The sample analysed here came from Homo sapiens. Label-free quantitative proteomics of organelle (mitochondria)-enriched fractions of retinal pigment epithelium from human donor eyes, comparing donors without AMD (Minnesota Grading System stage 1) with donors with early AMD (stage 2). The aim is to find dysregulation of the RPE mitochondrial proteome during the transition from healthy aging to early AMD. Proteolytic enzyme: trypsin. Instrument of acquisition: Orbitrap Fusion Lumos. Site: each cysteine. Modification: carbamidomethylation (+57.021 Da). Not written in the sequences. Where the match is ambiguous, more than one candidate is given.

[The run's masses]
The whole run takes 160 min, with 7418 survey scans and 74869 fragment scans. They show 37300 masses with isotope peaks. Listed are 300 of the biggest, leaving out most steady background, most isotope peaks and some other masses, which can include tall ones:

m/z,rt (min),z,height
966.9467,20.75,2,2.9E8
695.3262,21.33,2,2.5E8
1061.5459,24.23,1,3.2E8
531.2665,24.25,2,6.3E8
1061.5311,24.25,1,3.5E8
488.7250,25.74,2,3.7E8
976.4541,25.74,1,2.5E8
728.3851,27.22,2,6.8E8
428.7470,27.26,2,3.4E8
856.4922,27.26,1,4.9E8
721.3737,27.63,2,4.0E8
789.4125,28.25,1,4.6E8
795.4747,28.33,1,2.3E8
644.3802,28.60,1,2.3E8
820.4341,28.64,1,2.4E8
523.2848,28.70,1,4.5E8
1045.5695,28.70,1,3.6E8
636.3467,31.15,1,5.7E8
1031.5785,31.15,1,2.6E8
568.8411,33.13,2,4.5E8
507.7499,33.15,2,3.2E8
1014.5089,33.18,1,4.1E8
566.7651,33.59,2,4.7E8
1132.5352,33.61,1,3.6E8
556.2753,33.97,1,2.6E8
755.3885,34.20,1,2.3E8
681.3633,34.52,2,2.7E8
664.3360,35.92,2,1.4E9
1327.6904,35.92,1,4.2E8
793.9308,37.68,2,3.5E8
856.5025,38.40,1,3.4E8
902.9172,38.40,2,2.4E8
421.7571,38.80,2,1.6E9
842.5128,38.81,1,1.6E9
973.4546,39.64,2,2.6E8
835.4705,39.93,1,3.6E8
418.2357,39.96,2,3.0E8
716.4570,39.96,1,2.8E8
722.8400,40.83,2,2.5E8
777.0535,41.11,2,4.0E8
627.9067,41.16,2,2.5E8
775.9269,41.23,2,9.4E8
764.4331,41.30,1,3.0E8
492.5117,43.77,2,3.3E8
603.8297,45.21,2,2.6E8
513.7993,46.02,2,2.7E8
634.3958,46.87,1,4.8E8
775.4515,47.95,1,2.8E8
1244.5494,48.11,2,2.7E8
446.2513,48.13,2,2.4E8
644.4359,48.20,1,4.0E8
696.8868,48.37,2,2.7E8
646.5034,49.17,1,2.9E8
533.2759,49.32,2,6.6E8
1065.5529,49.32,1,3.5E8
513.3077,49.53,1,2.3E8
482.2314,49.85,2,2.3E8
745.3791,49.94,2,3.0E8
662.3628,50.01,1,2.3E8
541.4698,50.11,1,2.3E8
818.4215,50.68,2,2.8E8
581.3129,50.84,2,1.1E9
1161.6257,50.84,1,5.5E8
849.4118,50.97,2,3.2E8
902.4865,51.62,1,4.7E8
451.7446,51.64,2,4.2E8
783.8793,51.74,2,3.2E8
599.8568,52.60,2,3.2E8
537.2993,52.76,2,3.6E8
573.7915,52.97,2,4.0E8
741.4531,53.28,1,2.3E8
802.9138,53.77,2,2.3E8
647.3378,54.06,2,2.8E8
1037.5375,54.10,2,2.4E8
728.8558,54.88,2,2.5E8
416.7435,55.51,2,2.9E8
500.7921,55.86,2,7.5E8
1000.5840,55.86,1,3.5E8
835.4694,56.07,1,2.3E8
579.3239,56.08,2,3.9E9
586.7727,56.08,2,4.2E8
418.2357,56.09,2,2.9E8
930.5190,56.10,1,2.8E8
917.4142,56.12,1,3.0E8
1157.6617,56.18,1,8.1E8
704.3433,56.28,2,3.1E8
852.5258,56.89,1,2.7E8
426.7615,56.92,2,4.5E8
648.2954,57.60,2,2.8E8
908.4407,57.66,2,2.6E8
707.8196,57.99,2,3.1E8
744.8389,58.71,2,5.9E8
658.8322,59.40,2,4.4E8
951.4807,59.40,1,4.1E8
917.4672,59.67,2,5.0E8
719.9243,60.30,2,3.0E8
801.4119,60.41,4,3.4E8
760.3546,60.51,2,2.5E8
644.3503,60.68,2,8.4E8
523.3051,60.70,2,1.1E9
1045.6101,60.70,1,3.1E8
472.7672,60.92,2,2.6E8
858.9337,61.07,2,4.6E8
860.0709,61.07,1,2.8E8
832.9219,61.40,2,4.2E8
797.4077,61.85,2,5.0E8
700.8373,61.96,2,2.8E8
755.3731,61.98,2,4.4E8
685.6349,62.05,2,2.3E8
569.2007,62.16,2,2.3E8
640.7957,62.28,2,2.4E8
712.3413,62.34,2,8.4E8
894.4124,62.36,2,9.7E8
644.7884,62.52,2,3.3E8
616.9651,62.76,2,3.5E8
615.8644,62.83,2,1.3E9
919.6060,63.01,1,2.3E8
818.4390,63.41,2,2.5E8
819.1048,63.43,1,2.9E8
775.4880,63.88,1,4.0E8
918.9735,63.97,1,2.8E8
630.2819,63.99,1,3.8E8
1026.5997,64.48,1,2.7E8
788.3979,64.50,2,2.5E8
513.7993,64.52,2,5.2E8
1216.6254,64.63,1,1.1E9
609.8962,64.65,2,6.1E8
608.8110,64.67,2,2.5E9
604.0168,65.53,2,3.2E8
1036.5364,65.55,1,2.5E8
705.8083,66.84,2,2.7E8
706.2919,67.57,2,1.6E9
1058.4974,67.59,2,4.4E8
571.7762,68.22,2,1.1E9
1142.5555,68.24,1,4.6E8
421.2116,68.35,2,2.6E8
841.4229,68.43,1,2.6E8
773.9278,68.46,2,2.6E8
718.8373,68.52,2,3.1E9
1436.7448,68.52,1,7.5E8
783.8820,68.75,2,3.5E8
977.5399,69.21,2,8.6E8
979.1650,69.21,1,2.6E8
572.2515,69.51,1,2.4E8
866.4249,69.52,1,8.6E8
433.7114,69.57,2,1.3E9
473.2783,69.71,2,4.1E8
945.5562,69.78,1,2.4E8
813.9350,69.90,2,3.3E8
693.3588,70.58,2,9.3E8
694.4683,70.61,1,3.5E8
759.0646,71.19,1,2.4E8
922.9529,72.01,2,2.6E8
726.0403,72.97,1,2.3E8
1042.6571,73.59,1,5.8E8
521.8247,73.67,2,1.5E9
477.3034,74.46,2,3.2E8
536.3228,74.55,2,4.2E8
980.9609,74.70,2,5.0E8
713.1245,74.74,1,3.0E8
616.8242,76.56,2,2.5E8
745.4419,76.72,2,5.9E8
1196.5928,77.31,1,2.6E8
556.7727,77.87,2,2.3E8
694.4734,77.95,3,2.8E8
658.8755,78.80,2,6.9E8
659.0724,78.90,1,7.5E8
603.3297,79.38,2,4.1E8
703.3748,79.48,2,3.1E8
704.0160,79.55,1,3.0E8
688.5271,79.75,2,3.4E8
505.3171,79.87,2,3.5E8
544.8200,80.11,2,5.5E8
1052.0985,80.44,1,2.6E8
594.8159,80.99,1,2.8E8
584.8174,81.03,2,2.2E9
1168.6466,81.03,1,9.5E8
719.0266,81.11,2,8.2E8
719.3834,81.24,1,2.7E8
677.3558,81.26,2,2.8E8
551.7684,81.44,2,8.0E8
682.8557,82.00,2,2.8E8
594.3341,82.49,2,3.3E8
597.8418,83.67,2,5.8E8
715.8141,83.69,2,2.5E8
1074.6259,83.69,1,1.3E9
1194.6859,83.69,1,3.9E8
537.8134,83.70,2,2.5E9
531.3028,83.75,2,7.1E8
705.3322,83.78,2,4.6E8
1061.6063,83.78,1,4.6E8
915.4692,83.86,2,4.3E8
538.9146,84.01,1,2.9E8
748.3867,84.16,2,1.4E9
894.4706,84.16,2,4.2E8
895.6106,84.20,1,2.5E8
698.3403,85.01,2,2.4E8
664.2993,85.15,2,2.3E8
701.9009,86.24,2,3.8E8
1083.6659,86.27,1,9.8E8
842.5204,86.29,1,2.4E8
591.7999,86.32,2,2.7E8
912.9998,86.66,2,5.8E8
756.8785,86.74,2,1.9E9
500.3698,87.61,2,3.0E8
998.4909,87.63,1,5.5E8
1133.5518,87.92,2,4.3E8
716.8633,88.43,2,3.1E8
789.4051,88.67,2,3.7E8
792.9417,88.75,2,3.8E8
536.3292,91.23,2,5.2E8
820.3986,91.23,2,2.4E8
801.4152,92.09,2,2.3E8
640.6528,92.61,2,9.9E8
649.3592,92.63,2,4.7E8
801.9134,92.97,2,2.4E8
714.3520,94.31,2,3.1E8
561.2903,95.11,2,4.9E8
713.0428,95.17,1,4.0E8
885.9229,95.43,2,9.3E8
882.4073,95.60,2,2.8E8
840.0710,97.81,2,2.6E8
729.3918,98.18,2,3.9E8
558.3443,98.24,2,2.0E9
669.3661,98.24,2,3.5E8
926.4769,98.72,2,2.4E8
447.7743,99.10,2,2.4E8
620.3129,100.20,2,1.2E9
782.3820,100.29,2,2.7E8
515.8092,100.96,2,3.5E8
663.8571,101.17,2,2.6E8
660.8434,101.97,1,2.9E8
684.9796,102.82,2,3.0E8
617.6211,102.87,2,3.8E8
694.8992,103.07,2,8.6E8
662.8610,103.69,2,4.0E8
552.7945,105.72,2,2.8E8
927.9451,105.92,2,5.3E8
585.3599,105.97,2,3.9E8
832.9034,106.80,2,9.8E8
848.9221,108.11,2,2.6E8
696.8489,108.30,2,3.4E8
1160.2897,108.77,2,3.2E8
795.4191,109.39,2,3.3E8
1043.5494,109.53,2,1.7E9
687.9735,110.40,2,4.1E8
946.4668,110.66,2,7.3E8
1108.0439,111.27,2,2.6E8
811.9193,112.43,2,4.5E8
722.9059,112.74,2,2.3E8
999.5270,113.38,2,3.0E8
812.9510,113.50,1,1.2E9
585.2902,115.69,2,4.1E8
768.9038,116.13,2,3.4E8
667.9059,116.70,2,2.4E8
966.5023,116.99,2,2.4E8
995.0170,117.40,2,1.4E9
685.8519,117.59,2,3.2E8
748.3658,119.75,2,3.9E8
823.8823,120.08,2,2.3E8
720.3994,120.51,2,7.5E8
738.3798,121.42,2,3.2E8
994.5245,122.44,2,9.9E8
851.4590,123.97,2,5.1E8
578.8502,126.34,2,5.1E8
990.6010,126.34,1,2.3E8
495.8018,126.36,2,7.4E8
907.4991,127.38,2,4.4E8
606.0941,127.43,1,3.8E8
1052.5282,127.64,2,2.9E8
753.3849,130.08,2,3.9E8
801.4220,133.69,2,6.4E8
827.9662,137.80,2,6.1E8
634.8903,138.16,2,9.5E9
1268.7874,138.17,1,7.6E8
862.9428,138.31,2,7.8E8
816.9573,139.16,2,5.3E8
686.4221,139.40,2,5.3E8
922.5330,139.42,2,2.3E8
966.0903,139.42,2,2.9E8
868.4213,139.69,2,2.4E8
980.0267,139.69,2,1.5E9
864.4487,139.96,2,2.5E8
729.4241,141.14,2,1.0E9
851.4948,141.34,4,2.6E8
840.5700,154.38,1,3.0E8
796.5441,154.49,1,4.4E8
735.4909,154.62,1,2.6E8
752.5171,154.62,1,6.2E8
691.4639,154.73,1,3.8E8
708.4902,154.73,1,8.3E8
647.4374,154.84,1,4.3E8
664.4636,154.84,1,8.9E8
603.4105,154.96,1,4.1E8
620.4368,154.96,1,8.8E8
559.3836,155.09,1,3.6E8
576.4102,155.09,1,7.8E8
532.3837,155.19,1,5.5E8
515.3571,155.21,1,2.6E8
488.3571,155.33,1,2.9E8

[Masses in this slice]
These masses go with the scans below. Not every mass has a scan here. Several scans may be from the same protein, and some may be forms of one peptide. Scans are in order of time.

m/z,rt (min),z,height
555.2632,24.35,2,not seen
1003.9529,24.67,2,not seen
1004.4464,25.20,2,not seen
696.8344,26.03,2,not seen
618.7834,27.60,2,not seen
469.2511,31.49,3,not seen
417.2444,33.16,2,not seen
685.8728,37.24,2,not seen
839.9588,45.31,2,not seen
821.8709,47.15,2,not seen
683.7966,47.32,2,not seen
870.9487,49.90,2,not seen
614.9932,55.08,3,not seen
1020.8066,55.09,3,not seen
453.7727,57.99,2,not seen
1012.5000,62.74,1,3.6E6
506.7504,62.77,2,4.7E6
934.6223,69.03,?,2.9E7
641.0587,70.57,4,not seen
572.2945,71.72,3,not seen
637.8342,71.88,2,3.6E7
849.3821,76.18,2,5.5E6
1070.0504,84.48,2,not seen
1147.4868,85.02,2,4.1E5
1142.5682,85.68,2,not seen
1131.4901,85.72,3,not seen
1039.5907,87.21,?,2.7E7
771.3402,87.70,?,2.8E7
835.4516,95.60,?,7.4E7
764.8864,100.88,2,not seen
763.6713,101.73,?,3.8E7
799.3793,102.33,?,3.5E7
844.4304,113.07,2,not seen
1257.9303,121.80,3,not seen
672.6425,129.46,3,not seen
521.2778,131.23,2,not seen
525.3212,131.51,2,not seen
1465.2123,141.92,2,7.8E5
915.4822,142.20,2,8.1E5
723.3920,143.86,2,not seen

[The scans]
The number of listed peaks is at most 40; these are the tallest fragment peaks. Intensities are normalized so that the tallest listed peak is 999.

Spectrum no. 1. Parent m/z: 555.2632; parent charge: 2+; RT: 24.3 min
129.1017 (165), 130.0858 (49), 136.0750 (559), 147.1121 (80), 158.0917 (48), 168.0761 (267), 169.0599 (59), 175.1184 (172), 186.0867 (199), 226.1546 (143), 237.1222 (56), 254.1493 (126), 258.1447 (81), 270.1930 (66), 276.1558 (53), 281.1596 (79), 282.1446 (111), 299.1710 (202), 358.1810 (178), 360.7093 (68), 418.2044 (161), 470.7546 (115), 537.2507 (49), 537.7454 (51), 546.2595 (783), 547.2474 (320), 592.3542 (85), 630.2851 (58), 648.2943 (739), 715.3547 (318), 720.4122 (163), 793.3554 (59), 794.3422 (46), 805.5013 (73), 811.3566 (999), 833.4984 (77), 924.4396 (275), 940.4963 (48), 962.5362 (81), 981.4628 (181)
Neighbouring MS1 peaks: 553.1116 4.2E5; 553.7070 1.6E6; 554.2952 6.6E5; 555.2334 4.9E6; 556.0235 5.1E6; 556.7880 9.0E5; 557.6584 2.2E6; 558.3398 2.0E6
Candidate sequences:
1. QGIYTENER, probability 99%
Marked peaks: y1 at 175.1184, y3 at 418.2044, y4 at 547.2474, y5 at 648.2943, y6 at 811.3566, y7 at 924.4396, y8 at 981.4628, b2 at 186.0867, b3 at 299.1710, y5-H2O at 630.2851, b2-H2O at 168.0761, b2-NH3 at 169.0599, b3-H2O at 281.1596, b3-NH3 at 282.1446, a2 at 158.0917, p-H2O++ at 546.2595, imm Y at 136.0750
Another precursor seems to contribute: RLPPQQIEK (2+, m/z 554.83): y1 at 147.1121, b2 at 270.1930, y2 at 276.1558, b5 at 592.3542, b6 at 720.4122, b7 at 833.4984, b8 at 962.5362

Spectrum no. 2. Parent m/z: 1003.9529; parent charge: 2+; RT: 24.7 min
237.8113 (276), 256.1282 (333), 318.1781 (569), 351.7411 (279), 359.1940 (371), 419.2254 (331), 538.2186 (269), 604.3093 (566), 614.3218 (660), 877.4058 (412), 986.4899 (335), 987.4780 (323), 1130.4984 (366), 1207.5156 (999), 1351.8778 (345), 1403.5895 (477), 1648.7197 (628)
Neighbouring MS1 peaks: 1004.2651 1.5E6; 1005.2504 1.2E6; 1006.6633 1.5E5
Candidate sequences:
1. KTEPSAWSQDTGDANTNGK, probability 90%
Marked peaks: y3 at 318.1781, y4 at 419.2254, y6 at 604.3093, y9 at 877.4058, y12 at 1207.5156, y16 at 1648.7197, b3 at 359.1940, b6 at 614.3218, b10 at 1130.4984, b13 at 1403.5895, internal-PSA at 256.1282

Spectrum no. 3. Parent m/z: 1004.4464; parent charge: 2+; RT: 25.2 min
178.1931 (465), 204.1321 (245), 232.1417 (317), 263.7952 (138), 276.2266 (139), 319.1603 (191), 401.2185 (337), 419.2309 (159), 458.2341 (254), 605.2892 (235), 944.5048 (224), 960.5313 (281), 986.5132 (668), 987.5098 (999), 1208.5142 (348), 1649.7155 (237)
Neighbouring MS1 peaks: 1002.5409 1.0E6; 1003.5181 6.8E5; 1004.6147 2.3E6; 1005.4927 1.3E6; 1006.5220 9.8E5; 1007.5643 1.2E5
Relative to scan 2, the neutral mass is about 0.99 Da heavier. Shifted by that mass: scan 2's y3 to 319.1603, y6 to 605.2892, y12 to 1208.5142, y16 to 1649.7155.
Candidate sequences:
1. KTEPSAWSQDTGDANTN[Deamidated]GK, probability 70%
2. KTEPSAWSQDTGDAN[Deamidated]TNGK, probability 20%
Marked peaks under the best match: y2 at 204.1321, y3 at 319.1603, y6 at 605.2892, y12 at 1208.5142, y16 at 1649.7155

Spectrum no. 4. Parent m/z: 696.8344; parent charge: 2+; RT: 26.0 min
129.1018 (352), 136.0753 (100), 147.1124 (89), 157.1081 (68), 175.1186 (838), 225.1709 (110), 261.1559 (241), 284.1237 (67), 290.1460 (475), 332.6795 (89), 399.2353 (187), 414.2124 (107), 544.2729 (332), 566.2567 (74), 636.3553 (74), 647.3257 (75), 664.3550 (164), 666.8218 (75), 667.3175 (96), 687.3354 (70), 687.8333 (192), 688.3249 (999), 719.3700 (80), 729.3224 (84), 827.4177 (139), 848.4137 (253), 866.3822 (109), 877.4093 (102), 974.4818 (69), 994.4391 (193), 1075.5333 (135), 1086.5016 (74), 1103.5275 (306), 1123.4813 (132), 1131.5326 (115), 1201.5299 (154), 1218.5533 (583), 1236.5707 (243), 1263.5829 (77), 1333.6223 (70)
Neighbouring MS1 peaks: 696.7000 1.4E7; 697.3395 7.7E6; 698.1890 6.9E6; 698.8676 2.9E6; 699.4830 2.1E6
Candidate sequences:
1. RIEQHYFEDR, probability 99%
Marked peaks: y1 at 175.1186, y2 at 290.1460, y4 at 566.2567, y5 at 729.3224, y6 at 866.3822, y7 at 994.4391, y8 at 1123.4813, y9 at 1236.5707, b3 at 399.2353, b5 at 664.3550, b5++ at 332.6795, b6 at 827.4177, b6++ at 414.2124, b7 at 974.4818, b8 at 1103.5275, b9 at 1218.5533, y1-H2O at 157.1081, b5-NH3 at 647.3257, b8-NH3 at 1086.5016, b9-NH3 at 1201.5299, a5 at 636.3553, a8 at 1075.5333, p-H2O++ at 687.8333, p-NH3++ at 688.3249, imm Y at 136.0753

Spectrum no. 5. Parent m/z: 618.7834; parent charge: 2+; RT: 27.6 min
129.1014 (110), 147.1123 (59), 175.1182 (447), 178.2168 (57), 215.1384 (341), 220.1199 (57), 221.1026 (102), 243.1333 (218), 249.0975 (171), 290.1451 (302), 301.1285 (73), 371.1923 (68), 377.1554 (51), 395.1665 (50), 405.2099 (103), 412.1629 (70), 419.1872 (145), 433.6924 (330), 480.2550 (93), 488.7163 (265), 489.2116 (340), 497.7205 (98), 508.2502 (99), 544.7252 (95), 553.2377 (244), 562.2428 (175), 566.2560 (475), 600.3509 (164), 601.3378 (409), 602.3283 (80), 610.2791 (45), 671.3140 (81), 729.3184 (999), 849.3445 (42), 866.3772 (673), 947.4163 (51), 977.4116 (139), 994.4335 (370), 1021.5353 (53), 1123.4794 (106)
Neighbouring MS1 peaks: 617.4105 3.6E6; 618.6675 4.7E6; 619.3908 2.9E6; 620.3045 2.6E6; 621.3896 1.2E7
Compared with scan 4, this peptide measures about 156.10 Da lighter. The peaks in common include that scan's y1, y2, y4, y5, y6, y7 and y8. Shifted by that mass: that scan's b3 to 243.1333 (b2 here), b5 to 508.2502 (b4 here), b6 to 671.3140 (b5 here), b8 to 947.4163 (b7 here).
Candidate sequences:
1. IEQHYFEDR, probability 99%
Marked peaks: y1 at 175.1182, y2 at 290.1451, y3 at 419.1872, y4 at 566.2560, y5 at 729.3184, y6 at 866.3772, y6++ at 433.6924, y7 at 994.4335, y7++ at 497.7205, y8 at 1123.4794, y8++ at 562.2428, b2 at 243.1333, b3 at 371.1923, b4 at 508.2502, b5 at 671.3140, b7 at 947.4163, y6-NH3 at 849.3445, y7-NH3 at 977.4116, y7-H2O++ at 488.7163, y7-NH3++ at 489.2116, y8-H2O++ at 553.2377, a2 at 215.1384, a4 at 480.2550, internal-HY at 301.1285, internal-EQH-H2O at 377.1554, internal-EQH at 395.1665

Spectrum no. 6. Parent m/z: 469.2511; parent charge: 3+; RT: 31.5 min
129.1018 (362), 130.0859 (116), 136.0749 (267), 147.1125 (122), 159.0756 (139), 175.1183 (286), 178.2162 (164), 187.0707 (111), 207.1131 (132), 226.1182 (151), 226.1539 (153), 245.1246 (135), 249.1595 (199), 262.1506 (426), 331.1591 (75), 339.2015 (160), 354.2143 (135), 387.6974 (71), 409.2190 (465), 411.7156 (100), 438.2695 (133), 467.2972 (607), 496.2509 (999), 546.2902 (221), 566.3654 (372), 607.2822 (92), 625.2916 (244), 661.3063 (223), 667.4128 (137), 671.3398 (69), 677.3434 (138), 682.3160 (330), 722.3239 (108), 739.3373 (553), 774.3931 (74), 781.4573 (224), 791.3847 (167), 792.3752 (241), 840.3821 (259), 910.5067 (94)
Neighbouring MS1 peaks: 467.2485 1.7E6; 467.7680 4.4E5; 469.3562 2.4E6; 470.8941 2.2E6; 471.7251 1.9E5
Candidate sequences:
1. KPQLVTGGESFSR, probability 99%
Marked peaks: y1 at 175.1183, y2 at 262.1506, y3 at 409.2190, y4 at 496.2509, y5 at 625.2916, y6 at 682.3160, y7 at 739.3373, y8 at 840.3821, b2 at 226.1539, b3 at 354.2143, b4 at 467.2972, b5 at 566.3654, b6 at 667.4128, b8 at 781.4573, b9 at 910.5067, y2-NH3 at 245.1246, y5-H2O at 607.2822, internal-TG at 159.0756, internal-GE at 187.0707, internal-PQ at 226.1182, internal-PQL at 339.2015, internal-PQLV at 438.2695

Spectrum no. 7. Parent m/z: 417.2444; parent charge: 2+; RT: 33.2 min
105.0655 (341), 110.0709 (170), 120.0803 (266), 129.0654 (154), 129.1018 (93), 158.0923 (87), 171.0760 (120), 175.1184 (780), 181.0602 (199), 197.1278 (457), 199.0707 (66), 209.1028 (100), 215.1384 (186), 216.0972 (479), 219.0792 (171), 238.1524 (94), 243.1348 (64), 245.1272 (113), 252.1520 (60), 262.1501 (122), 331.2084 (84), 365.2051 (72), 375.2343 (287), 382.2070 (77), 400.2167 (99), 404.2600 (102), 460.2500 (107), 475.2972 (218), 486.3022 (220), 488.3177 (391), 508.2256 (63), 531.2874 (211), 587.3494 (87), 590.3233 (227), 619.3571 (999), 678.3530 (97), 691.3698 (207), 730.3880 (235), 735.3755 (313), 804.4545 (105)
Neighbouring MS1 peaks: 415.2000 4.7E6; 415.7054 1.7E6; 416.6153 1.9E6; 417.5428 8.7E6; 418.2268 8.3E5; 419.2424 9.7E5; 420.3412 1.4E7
Candidate sequences:
1. TLSQTKR, probability 95%
Marked peaks: y1 at 175.1184, y3 at 404.2600, b2 at 215.1384, y1-NH3 at 158.0923, b2-H2O at 197.1278

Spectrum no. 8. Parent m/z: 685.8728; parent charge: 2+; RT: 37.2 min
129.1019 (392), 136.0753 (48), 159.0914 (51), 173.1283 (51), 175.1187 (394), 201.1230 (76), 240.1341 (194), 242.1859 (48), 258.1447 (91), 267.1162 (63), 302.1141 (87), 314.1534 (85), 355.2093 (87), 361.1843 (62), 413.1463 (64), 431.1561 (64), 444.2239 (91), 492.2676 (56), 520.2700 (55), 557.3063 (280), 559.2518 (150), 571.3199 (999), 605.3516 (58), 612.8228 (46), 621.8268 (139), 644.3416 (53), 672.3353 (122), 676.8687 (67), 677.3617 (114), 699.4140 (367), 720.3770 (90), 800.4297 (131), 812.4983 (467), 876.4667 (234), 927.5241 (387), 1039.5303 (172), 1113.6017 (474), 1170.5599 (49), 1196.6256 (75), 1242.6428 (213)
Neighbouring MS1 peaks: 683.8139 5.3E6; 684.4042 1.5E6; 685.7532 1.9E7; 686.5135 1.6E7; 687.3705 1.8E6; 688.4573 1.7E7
Candidate sequences:
1. KEWDLKPIADR, probability 99%
Marked peaks: y1 at 175.1187, y3 at 361.1843, y5 at 571.3199, y6 at 699.4140, y7 at 812.4983, y8 at 927.5241, y9 at 1113.6017, y9++ at 557.3063, y10 at 1242.6428, y10++ at 621.8268, b2 at 258.1447, b3 at 444.2239, b4 at 559.2518, b5 at 672.3353, b6 at 800.4297, b10 at 1196.6256, y10-H2O++ at 612.8228, b2-H2O at 240.1341, a5 at 644.3416, p-H2O++ at 676.8687, p-NH3++ at 677.3617, internal-LK at 242.1859, internal-WD at 302.1141, internal-EWD-H2O at 413.1463, internal-EWD at 431.1561, imm W at 159.0914

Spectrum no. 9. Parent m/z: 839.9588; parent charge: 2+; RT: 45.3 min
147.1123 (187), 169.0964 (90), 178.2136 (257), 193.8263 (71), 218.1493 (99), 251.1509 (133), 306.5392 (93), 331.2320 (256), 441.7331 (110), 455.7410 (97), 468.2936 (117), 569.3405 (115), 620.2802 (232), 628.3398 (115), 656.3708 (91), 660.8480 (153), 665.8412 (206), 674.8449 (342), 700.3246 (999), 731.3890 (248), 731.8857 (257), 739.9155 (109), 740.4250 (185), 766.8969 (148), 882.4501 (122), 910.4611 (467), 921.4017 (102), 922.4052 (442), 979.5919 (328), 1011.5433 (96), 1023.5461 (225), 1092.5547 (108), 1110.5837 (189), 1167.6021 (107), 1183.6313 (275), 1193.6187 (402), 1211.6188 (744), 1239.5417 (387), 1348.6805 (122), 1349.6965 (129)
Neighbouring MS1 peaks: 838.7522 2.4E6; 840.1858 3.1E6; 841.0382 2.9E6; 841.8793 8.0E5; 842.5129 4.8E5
Candidate sequences:
1. AELRDDPIISTHLAK, probability 99%
Marked peaks: y1 at 147.1123, y2 at 218.1493, y3 at 331.2320, y4 at 468.2936, y5 at 569.3405, y6 at 656.3708, y9 at 979.5919, y13++ at 739.9155, b6 at 700.3246, b8 at 910.4611, b9 at 1023.5461, b10 at 1110.5837, b11 at 1211.6188, b12 at 1348.6805, b12++ at 674.8449, b13++ at 731.3890, b14++ at 766.8969, b10-H2O at 1092.5547, b11-H2O at 1193.6187, b12-H2O++ at 665.8412, a11 at 1183.6313, internal-HL at 251.1509, b13++ 13C at 731.8857

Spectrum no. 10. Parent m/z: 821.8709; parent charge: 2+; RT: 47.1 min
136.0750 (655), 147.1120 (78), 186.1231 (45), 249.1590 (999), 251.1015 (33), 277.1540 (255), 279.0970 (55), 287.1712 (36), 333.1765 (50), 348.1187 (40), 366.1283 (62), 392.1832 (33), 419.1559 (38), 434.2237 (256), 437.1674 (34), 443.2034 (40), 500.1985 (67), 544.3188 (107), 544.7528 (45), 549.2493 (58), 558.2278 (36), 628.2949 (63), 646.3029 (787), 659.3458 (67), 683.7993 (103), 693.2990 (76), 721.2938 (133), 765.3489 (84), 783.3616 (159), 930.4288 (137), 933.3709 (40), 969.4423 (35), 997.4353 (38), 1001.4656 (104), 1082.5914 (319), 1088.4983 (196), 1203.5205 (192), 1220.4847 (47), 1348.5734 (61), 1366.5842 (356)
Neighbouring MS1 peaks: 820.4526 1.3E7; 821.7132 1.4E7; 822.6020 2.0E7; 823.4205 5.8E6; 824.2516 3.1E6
Candidate sequences:
1. YIYDSAFHPDTGEK, probability 99%
Marked peaks: y1 at 147.1120, y3 at 333.1765, y4 at 434.2237, y5 at 549.2493, y6 at 646.3029, y7 at 783.3616, y7++ at 392.1832, y8 at 930.4288, y9 at 1001.4656, y10 at 1088.4983, y10++ at 544.7528, y11 at 1203.5205, y12 at 1366.5842, y12++ at 683.7993, b2 at 277.1540, b8 at 997.4353, y6-H2O at 628.2949, y7-H2O at 765.3489, y12-H2O at 1348.5734, a2 at 249.1590, a8 at 969.4423, internal-YD-CO at 251.1015, internal-YD at 279.0970, internal-YDS-H2O at 348.1187, internal-YDS at 366.1283, internal-YDSA at 437.1674, internal-SAFH at 443.2034, internal-PDTGE at 500.1985, imm Y at 136.0750

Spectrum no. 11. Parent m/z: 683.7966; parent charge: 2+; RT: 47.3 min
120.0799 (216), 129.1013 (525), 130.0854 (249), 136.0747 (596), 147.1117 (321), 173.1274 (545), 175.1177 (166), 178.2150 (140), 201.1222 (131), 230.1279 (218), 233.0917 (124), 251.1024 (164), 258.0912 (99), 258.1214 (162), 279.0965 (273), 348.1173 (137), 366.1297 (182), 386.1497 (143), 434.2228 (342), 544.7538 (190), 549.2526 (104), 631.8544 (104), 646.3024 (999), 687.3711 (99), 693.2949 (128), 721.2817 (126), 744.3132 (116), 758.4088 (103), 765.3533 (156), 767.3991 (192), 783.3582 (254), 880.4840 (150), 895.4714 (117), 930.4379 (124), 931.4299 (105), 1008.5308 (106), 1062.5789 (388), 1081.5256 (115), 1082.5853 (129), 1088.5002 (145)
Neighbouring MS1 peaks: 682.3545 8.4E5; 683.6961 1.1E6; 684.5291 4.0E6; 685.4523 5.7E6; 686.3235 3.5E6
Relative to scan 10, this peptide measures about 276.15 Da lighter. The peaks in common include that scan's y1, y4, y5, y6, y7, y8, y10 and y10++. Shifted by that mass: that scan's b8 to 721.2817 (b6 here).
Candidate sequences:
1. YDSAFHPDTGEK, probability 99%
Marked peaks: y1 at 147.1117, y4 at 434.2228, y5 at 549.2526, y6 at 646.3024, y7 at 783.3582, y8 at 930.4379, y10 at 1088.5002, y10++ at 544.7538, b2 at 279.0965, b3 at 366.1297, b6 at 721.2817, y1-H2O at 129.1013, y1-NH3 at 130.0854, y7-H2O at 765.3533, b3-H2O at 348.1173, a2 at 251.1024, a6 at 693.2949, imm F at 120.0799, imm Y at 136.0747

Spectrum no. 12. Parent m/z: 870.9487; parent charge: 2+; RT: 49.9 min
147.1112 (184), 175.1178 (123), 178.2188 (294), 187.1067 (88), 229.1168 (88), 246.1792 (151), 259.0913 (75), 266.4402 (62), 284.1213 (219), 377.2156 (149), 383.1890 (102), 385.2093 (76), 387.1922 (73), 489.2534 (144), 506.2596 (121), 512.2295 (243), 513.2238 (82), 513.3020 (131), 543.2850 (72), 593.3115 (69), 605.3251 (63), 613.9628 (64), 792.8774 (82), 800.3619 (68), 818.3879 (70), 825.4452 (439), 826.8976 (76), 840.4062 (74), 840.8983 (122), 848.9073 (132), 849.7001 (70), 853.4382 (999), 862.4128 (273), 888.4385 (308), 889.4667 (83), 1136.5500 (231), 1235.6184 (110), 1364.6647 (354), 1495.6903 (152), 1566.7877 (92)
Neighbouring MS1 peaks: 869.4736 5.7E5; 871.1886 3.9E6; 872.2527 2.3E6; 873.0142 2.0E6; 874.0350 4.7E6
Candidate sequences:
1. RTEGVGPGVPGEVEMVK, probability 99%
Marked peaks: y1 at 147.1112, y2 at 246.1792, y3 at 377.2156, y4 at 506.2596, y5 at 605.3251, y8 at 888.4385, y16++ at 792.8774, b3 at 387.1922, b5 at 543.2850, b9 at 853.4382, b12 at 1136.5500, b13 at 1235.6184, b14 at 1364.6647, b15 at 1495.6903, y16-H2O at 1566.7877, a9 at 825.4452, p-NH3++ at 862.4128, internal-EV at 229.1168, internal-PGE at 284.1213, internal-VPGE at 383.1890, internal-PGEVE at 512.2295

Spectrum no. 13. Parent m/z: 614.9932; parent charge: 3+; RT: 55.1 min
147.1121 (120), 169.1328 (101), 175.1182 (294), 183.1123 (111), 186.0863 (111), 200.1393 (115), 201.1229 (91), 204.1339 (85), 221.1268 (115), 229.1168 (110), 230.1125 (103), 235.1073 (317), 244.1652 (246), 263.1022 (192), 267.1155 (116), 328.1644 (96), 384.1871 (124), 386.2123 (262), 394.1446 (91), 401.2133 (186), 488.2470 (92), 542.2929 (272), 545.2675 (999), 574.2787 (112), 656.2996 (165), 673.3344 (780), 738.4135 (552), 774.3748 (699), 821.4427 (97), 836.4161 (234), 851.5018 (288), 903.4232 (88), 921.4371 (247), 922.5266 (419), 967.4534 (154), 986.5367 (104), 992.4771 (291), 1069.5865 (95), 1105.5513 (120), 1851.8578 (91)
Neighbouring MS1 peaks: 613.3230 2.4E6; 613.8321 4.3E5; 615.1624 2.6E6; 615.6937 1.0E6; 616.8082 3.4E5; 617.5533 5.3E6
Candidate sequences:
1. KVANEPVLAFTQGSPER, probability 98%
Marked peaks: y1 at 175.1182, y3 at 401.2133, y4 at 488.2470, y5 at 545.2675, y6 at 673.3344, y7 at 774.3748, y8 at 921.4371, y9 at 992.4771, y10 at 1105.5513, b5 at 542.2929, b7 at 738.4135, b8 at 851.5018, b9 at 922.5266, b10 at 1069.5865, y3-NH3 at 384.1871, y6-NH3 at 656.2996, y6-H2O++ at 328.1644, y8-H2O at 903.4232, internal-AN at 186.0863, internal-TQ at 230.1125

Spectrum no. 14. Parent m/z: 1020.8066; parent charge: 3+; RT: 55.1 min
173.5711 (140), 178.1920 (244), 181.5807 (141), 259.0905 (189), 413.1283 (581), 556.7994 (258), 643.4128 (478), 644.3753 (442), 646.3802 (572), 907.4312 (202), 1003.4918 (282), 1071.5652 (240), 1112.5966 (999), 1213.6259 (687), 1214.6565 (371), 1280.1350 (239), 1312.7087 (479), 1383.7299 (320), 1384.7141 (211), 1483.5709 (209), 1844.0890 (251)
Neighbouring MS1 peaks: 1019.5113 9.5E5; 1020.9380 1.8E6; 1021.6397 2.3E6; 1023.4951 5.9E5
Candidate sequences:
1. EEGDASEDSPLSSASSQAVTPDEQPTLGKK, probability 60%
Marked peaks: y6 at 643.4128, y10 at 1112.5966, y10++ at 556.7994, y11 at 1213.6259, y12 at 1312.7087, y13 at 1383.7299, y25++ at 1280.1350, b2 at 259.0905, b4-H2O at 413.1283

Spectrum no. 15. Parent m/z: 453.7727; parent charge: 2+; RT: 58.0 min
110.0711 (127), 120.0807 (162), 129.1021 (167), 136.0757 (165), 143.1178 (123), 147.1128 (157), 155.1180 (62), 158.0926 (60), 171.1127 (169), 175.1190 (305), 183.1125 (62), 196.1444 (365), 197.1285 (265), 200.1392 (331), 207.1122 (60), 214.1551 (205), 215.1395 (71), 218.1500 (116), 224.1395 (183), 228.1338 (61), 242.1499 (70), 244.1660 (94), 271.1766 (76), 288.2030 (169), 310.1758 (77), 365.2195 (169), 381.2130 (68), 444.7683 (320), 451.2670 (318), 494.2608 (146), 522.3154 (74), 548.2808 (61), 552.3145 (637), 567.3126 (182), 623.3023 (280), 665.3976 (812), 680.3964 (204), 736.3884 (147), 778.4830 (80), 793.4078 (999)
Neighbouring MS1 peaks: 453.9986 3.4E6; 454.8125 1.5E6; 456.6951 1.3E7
Candidate sequences:
1. QLLTYIR, probability 99%
Marked peaks: y1 at 175.1190, y2 at 288.2030, y3 at 451.2670, y4 at 552.3145, y5 at 665.3976, y6 at 778.4830, b2 at 242.1499, y1-NH3 at 158.0926, y2-NH3 at 271.1766, b2-H2O at 224.1395, a2 at 214.1551, p-H2O++ at 444.7683, internal-LT-H2O at 197.1285, internal-LT at 215.1395, imm Y at 136.0757
Another precursor seems to contribute: IGIEEFAK (2+, m/z 453.75): y1 at 147.1128, b2 at 171.1127, y2 at 218.1500, y3 at 365.2195, y4 at 494.2608, y5 at 623.3023, y6 at 736.3884, y7 at 793.4078

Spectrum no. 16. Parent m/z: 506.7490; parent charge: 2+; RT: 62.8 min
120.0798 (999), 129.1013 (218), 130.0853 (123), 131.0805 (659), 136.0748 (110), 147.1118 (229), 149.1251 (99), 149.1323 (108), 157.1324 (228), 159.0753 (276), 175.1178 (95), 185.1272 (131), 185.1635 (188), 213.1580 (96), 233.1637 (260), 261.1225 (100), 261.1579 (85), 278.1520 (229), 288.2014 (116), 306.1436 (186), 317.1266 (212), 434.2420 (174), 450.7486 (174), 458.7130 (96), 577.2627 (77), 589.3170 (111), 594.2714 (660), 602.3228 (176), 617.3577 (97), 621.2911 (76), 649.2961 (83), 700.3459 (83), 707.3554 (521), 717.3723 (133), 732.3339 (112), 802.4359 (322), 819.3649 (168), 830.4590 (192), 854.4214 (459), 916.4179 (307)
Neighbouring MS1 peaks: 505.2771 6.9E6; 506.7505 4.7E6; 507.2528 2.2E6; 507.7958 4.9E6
Candidate sequences:
1. SAFLCGVMK, probability 99%
Marked peaks: y1 at 147.1118, y2 at 278.1520, y4 at 434.2420, y5 at 594.2714, y6 at 707.3554, y7 at 854.4214, b2 at 159.0753, b3 at 306.1436, y1-H2O at 129.1013, y1-NH3 at 130.0853, y2-NH3 at 261.1225, a2 at 131.0805, internal-FL-CO at 233.1637, internal-FL at 261.1579, internal-CGV at 317.1266, imm F at 120.0798

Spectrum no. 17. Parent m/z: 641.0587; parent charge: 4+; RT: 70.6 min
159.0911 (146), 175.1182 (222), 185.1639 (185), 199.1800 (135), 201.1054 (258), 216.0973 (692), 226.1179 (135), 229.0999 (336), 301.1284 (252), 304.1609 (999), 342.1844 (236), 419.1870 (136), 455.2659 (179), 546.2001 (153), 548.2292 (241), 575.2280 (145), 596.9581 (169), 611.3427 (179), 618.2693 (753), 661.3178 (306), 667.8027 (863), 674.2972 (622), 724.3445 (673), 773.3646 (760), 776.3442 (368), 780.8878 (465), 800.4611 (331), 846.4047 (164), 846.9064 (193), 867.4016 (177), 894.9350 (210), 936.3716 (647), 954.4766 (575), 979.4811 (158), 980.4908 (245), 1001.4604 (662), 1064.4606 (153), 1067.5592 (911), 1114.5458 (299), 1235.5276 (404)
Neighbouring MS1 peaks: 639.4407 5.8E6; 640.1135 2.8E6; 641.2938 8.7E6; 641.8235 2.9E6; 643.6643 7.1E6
Candidate sequences:
1. VKDTDDVPMILVGNKCDLEDER, probability 99%
Marked peaks: y1 at 175.1182, y2 at 304.1609, y3 at 419.1870, y4 at 548.2292, y5 at 661.3178, y6 at 776.3442, y7 at 936.3716, y8 at 1064.4606, y10 at 1235.5276, y10++ at 618.2693, y11++ at 667.8027, y12++ at 724.3445, y13++ at 780.8878, y14++ at 846.4047, y15++ at 894.9350, y15+++ at 596.9581, b6 at 674.2972, b7 at 773.3646, b9 at 1001.4604, b10 at 1114.5458, internal-PM-CO at 201.1054, internal-PM at 229.0999, internal-PMI at 342.1844, internal-PMIL at 455.2659, y14++ 13C at 846.9064

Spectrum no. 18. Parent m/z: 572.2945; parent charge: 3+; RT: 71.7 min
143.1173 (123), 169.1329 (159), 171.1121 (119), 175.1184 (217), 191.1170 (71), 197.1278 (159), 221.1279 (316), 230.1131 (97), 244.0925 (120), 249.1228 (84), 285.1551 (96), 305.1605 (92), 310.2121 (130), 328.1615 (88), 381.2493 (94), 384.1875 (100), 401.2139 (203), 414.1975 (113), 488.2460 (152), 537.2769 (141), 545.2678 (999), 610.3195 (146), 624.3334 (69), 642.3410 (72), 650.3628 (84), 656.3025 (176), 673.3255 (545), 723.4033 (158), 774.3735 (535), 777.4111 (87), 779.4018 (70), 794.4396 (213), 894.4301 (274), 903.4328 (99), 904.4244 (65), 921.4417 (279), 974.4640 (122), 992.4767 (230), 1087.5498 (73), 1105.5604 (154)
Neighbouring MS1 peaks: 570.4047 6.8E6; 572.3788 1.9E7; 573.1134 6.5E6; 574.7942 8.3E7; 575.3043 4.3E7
Relative to scan 13, the neutral mass is about 128.10 Da lighter. Shared peaks include that scan's y3, y4, y5, y6, y7, y8, y9 and y10. Shifted by that mass: that scan's b5 to 414.1975 (b4 here), b7 to 610.3195 (b6 here), b8 to 723.4033 (b7 here), b9 to 794.4396 (b8 here).
Candidate sequences:
1. VANEPVLAFTQGSPER, probability 99%
Marked peaks: y1 at 175.1184, y3 at 401.2139, y4 at 488.2460, y5 at 545.2678, y6 at 673.3255, y7 at 774.3735, y8 at 921.4417, y9 at 992.4767, y10 at 1105.5604, b2 at 171.1121, b3 at 285.1551, b4 at 414.1975, b6 at 610.3195, b7 at 723.4033, b8 at 794.4396, y3-NH3 at 384.1875, y6-NH3 at 656.3025, y6-H2O++ at 328.1615, y8-H2O at 903.4328, y9-H2O at 974.4640, y10-H2O at 1087.5498, y12-H2O++ at 642.3410, b8-NH3 at 777.4111, a2 at 143.1173, internal-PV-CO at 169.1329, internal-PV at 197.1278, internal-TQ at 230.1131, internal-NE at 244.0925, internal-PVL at 310.2121, internal-PVLA at 381.2493
Another precursor seems to contribute: TFDEIASGFR (2+, m/z 571.78): b2 at 249.1228, y5 at 537.2769, y6 at 650.3628, y7 at 779.4018, y8 at 894.4301

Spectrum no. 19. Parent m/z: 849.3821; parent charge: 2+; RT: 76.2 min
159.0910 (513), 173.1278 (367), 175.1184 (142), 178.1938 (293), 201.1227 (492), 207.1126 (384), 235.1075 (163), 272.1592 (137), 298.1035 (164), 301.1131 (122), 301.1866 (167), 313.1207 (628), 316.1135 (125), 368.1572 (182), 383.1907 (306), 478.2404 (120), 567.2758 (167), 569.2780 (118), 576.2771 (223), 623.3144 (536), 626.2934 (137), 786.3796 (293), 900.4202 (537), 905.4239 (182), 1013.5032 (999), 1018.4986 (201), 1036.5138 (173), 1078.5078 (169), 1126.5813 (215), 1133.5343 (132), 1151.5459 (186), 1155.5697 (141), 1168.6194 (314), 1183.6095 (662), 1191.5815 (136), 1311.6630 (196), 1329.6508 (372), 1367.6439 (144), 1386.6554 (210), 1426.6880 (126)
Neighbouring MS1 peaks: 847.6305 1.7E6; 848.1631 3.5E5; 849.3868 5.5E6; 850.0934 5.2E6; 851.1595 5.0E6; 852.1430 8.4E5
Candidate sequences:
1. ETHKPLGDWSYAYM, probability 60%
Marked peaks: y2 at 313.1207, b3 at 368.1572, b10 at 1151.5459, b10++ at 576.2771, b4-H2O at 478.2404, b10-H2O at 1133.5343, b10-H2O++ at 567.2758, b12-H2O at 1367.6439, internal-PLGD at 383.1907, imm W at 159.0910

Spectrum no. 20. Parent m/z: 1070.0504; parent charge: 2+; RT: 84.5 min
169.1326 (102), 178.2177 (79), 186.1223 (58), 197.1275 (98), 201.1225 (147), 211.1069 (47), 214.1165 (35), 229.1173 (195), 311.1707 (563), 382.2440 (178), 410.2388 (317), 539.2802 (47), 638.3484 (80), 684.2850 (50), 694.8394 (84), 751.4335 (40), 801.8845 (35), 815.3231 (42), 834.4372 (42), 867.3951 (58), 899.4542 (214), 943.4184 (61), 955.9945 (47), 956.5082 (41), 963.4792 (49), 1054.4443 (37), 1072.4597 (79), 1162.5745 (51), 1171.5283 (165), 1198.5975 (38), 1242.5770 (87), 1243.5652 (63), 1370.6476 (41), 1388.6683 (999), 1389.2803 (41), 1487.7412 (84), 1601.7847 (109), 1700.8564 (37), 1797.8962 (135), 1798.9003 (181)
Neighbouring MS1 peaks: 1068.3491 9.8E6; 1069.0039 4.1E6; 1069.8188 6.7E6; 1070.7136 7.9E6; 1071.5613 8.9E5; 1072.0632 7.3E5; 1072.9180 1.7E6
Candidate sequences:
1. EVIPVNVPEAQEEMKEVAK, probability 99%
Marked peaks: y7 at 834.4372, y8 at 963.4792, y10 at 1162.5745, y12 at 1388.6683, y12++ at 694.8394, y13 at 1487.7412, y14 at 1601.7847, y15 at 1700.8564, y16 at 1797.8962, y16++ at 899.4542, y17++ at 955.9945, b2 at 229.1173, b7 at 751.4335, y12-H2O at 1370.6476, b2-H2O at 211.1069, a2 at 201.1225, internal-PV-CO at 169.1326, internal-VN-CO at 186.1223, internal-PV at 197.1275, internal-VN at 214.1165, internal-PVN at 311.1707, internal-PVNV at 410.2388, internal-PEAQEE at 684.2850, y16 13C at 1798.9003

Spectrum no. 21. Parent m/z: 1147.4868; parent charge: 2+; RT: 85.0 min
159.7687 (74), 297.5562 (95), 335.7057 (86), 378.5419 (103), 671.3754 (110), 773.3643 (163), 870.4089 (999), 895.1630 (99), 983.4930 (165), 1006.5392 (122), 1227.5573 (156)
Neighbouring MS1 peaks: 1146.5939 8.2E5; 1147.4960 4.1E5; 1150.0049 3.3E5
Candidate sequences:
1. YAGLDDTDSEDELPPGWEER, probability 60%
Marked peaks: y6 at 773.3643, y7 at 870.4089, y8 at 983.4930, y10 at 1227.5573

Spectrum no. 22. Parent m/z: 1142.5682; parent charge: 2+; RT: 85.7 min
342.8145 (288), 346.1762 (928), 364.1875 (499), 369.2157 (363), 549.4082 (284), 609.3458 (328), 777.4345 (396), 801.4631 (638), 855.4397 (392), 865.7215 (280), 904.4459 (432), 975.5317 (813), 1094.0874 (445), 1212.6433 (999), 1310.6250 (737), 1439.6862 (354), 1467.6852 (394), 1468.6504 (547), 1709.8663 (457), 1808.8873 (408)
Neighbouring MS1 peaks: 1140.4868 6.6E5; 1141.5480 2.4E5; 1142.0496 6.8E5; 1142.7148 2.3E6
Candidate sequences:
1. LSYLPATVEPAS[Phospho]PTPAHSLPR, probability 90%
Marked peaks: y5 at 609.3458, y7 at 777.4345, y9 at 975.5317, y12 at 1310.6250, y13 at 1439.6862, y17++ at 904.4459, b3 at 364.1875, y12-H3PO4 at 1212.6433, y17-H3PO4++ at 855.4397, b3-H2O at 346.1762, internal-PATV at 369.2157

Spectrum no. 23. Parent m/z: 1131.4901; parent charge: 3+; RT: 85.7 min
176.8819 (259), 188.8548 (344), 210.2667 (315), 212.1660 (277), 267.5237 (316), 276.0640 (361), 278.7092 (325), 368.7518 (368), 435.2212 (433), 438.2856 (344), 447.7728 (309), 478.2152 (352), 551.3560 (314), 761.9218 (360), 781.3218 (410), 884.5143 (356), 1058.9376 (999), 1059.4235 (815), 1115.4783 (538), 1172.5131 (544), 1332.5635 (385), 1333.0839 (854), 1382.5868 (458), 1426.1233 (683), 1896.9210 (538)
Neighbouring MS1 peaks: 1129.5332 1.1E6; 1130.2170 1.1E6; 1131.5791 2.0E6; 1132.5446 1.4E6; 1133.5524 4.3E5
Candidate sequences:
1. CDGPLSVSSFILPHRPDNEESCNSSEDESK, probability 60%
Marked peaks: y4 at 478.2152, y7 at 781.3218, y18++ at 1058.9376, y19++ at 1115.4783, y23++ at 1332.5635, b2 at 276.0640, internal-SSFI at 435.2212

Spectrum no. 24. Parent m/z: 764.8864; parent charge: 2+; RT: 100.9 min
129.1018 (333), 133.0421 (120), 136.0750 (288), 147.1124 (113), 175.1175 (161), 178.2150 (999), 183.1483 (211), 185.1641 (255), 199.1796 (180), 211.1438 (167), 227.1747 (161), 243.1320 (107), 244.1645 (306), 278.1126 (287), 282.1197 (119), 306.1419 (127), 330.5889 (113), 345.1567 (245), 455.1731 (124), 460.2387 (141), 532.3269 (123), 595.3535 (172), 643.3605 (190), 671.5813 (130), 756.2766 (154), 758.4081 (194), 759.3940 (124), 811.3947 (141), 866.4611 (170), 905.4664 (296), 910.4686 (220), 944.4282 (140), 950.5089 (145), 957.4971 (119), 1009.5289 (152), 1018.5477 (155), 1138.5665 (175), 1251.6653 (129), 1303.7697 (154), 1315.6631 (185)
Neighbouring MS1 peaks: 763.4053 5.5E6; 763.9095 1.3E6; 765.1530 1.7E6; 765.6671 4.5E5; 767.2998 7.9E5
Candidate sequences:
1. YNIEVVCEYIVK, probability 99%
Marked peaks: y1 at 147.1124, y6 at 811.3947, y7 at 910.4686, y8 at 1009.5289, y9 at 1138.5665, y10 at 1251.6653, b2 at 278.1126, y1-H2O at 129.1018, imm C(cam) at 133.0421, imm Y at 136.0750

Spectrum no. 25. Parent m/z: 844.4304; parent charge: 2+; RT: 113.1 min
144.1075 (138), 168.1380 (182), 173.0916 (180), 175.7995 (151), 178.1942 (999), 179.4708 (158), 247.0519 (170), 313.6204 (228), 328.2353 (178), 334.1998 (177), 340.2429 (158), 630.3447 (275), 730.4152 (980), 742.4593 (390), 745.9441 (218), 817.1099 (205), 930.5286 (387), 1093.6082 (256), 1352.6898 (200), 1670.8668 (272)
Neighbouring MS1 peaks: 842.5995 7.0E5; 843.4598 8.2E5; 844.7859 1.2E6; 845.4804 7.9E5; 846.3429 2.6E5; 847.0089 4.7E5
Candidate sequences:
1. TAYSTAYTVPMELLK, probability 90%
Marked peaks: y6 at 730.4152, y8 at 930.5286, b2 at 173.0916

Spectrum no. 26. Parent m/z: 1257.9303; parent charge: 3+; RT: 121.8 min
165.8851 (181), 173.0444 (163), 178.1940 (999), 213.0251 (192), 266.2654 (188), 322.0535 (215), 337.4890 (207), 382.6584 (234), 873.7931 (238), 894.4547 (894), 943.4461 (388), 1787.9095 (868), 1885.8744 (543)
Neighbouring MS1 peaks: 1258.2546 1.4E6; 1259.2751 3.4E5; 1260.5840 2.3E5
Candidate sequences:
1. AYM[Oxidation]ELVNNMLLTAELYLQWCDEATVGEITHAR via the M+1 peak, probability 30%
2. AYMELVNNM[Oxidation]LLTAELYLQWCDEATVGEITHAR via the M+1 peak, probability 30%
Marked peaks under the best match: y16++ at 943.4461, b16 at 1885.8744

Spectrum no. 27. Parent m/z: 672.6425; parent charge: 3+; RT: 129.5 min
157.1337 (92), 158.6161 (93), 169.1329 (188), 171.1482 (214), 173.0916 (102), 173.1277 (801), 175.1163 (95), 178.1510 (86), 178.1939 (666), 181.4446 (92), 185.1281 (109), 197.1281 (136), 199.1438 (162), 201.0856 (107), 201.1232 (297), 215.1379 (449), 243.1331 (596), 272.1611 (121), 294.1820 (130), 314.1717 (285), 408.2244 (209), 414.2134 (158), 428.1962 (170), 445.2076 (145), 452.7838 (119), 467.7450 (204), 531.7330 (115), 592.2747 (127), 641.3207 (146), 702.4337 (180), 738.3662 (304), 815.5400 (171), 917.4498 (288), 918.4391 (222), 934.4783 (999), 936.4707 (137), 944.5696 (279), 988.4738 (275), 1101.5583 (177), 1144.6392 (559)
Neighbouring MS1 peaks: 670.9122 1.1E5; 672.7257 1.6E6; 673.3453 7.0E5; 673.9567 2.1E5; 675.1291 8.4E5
Candidate sequences:
1. VVDMFGCCLPVCAVNFK, probability 99%
Marked peaks: y2 at 294.1820, y3 at 408.2244, y6 at 738.3662, y8 at 934.4783, y8++ at 467.7450, b2 at 199.1438, b3 at 314.1717, b4 at 445.2076, b5 at 592.2747, y8-NH3 at 917.4498, a2 at 171.1482, internal-PVCA at 428.1962

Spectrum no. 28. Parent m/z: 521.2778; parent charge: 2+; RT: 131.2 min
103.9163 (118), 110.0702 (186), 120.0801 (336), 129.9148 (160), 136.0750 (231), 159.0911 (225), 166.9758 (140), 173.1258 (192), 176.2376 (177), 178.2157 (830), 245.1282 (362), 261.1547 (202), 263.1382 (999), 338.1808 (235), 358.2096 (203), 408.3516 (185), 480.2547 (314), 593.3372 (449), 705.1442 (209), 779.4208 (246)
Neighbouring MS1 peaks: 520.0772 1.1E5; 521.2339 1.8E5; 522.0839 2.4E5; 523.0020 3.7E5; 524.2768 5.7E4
Candidate sequences:
1. SHLAALWPF, probability 99%
Marked peaks: y2 at 263.1382, b3 at 338.1808, b5 at 480.2547, b6 at 593.3372, b7 at 779.4208, y2-H2O at 245.1282, imm H at 110.0702, imm F at 120.0801, imm W at 159.0911

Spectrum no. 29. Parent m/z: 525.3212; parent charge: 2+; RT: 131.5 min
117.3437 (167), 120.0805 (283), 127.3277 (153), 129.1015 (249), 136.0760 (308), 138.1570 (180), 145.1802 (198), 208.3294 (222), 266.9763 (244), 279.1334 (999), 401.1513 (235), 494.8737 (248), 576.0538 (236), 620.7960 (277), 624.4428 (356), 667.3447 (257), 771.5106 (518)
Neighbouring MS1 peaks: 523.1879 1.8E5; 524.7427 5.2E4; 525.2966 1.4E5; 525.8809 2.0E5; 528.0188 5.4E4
Candidate sequences:
1. KLGLLVFPY, probability 70%
Marked peaks: y2 at 279.1334, b6 at 624.4428, b7 at 771.5106, imm F at 120.0805, imm Y at 136.0760

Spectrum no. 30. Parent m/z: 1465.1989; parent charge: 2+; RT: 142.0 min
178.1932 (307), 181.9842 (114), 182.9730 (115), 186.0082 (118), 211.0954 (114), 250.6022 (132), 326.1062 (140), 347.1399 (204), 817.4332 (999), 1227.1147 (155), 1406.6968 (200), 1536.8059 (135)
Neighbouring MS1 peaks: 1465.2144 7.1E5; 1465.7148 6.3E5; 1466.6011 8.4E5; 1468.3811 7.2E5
Candidate sequences:
1. MQSLVQWGLDSYDYLQNAPPGFFPR, probability 60%
Marked peaks: y7 at 817.4332, y12 at 1406.6968, b3 at 347.1399

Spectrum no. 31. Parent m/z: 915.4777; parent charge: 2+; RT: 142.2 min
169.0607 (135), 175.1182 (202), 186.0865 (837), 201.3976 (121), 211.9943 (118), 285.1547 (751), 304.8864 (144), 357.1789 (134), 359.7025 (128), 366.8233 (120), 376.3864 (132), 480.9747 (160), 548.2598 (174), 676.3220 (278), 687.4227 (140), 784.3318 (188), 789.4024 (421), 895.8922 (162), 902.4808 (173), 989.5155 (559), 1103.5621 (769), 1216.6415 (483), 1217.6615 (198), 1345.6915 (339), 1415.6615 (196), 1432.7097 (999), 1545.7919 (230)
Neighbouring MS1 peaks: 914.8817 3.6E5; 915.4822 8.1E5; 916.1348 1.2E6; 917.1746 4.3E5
Candidate sequences:
1. ANVISELNSILQQMNR, probability 99%
Marked peaks: y1 at 175.1182, y4 at 548.2598, y5 at 676.3220, y6 at 789.4024, y7 at 902.4808, y8 at 989.5155, y9 at 1103.5621, y10 at 1216.6415, y11 at 1345.6915, y12 at 1432.7097, y13 at 1545.7919, b2 at 186.0865, b3 at 285.1547, b2-NH3 at 169.0607

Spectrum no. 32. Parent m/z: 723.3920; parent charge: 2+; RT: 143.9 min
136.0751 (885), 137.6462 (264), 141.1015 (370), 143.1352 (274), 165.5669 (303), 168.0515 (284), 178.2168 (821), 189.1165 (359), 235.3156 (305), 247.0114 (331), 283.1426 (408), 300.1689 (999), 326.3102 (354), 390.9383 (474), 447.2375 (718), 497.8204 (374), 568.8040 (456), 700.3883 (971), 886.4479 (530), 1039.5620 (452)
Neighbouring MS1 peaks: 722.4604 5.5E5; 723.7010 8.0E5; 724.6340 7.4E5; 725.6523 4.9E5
Candidate sequences:
1. LWFLWPDDILK, probability 90%
Marked peaks: y6 at 700.3883, b2 at 300.1689, b3 at 447.2375

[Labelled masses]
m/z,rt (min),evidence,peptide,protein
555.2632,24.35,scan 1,QGIYTENER,GPR143
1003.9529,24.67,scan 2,KTEPSAWSQDTGDANTNGK,MTDH
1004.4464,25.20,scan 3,KTEPSAWSQDTGDANTN[Deamidated]GK (site uncertain),MTDH
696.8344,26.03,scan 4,RIEQHYFEDR,MTX2
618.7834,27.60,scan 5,IEQHYFEDR,MTX2
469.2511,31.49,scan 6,KPQLVTGGESFSR,ABHD3
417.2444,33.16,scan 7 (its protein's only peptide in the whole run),TLSQTKR,CNTRL (rests on one peptide)
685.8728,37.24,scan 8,KEWDLKPIADR,ALDH4A1
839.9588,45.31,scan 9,AELRDDPIISTHLAK,PSMD11
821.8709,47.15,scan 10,YIYDSAFHPDTGEK,SFXN1
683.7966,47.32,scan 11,YDSAFHPDTGEK,SFXN1 (or a close relative)
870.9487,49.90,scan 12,RTEGVGPGVPGEVEMVK,MAPK3
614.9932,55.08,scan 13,KVANEPVLAFTQGSPER,ALDH4A1
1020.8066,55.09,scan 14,EEGDASEDSPLSSASSQAVTPDEQPTLGKK (uncertain),"ERMN, if the peptide is right"
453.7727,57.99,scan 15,QLLTYIR,COPS2
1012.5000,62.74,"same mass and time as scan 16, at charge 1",SAFLCGVMK,HNRNPR (or a close relative)
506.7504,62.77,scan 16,SAFLCGVMK,HNRNPR (or a close relative)
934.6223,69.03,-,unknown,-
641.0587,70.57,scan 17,VKDTDDVPMILVGNKCDLEDER,RAP1B (or a close relative)
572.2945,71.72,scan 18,VANEPVLAFTQGSPER,ALDH4A1
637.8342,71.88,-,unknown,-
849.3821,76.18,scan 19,ETHKPLGDWSYAYM (uncertain),"ALDH4A1, if the peptide is right"
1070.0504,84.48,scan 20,EVIPVNVPEAQEEMKEVAK,EPRS1
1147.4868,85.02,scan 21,YAGLDDTDSEDELPPGWEER (uncertain),"WWOX, if the peptide is right"
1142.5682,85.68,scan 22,LSYLPATVEPAS[Phospho]PTPAHSLPR,SPHK2
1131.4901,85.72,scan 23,CDGPLSVSSFILPHRPDNEESCNSSEDESK (uncertain),"ENPP2, if the peptide is right"
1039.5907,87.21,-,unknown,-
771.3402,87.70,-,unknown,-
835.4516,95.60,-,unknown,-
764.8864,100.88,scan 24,YNIEVVCEYIVK,EIF2S3 (or a close relative)
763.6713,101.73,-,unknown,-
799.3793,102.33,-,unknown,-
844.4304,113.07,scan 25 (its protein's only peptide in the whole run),TAYSTAYTVPMELLK,CTBP2 (rests on one peptide)
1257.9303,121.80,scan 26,AYM[Oxidation]ELVNNMLLTAELYLQWCDEATVGEITHAR via the M+1 peak (only a guess),"MTX2, if the peptide is right"
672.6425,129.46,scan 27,VVDMFGCCLPVCAVNFK,ALG1
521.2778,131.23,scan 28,SHLAALWPF,BSG
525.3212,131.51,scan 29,KLGLLVFPY (uncertain),"YIF1A, if the peptide is right"
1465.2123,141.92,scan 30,MQSLVQWGLDSYDYLQNAPPGFFPR (uncertain),"APOO, if the peptide is right"
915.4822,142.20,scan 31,ANVISELNSILQQMNR,SHANK2
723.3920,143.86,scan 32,LWFLWPDDILK,BLTP1

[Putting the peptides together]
- Scans 4 and 5: 2 peptides of Metaxin-2 (MTX2, O75431). These scans cover residues 248-257 of its 263 residues. Scan 26 may belong here too.
- Scans 8, 13 and 18: 3 peptides of Delta-1-pyrroline-5-carboxylate dehydrogenase, mitochondrial (ALDH4A1, P30038). These scans cover residues 31-47 and 114-124 of its 563 residues. Scan 19 may belong here too.
- Scans 10 and 11: 2 peptides of Sideroflexin-1 (SFXN1, Q9H9B4). These scans cover residues 73-86 of its 322 residues. 1 of the peptides could also come from a close relative.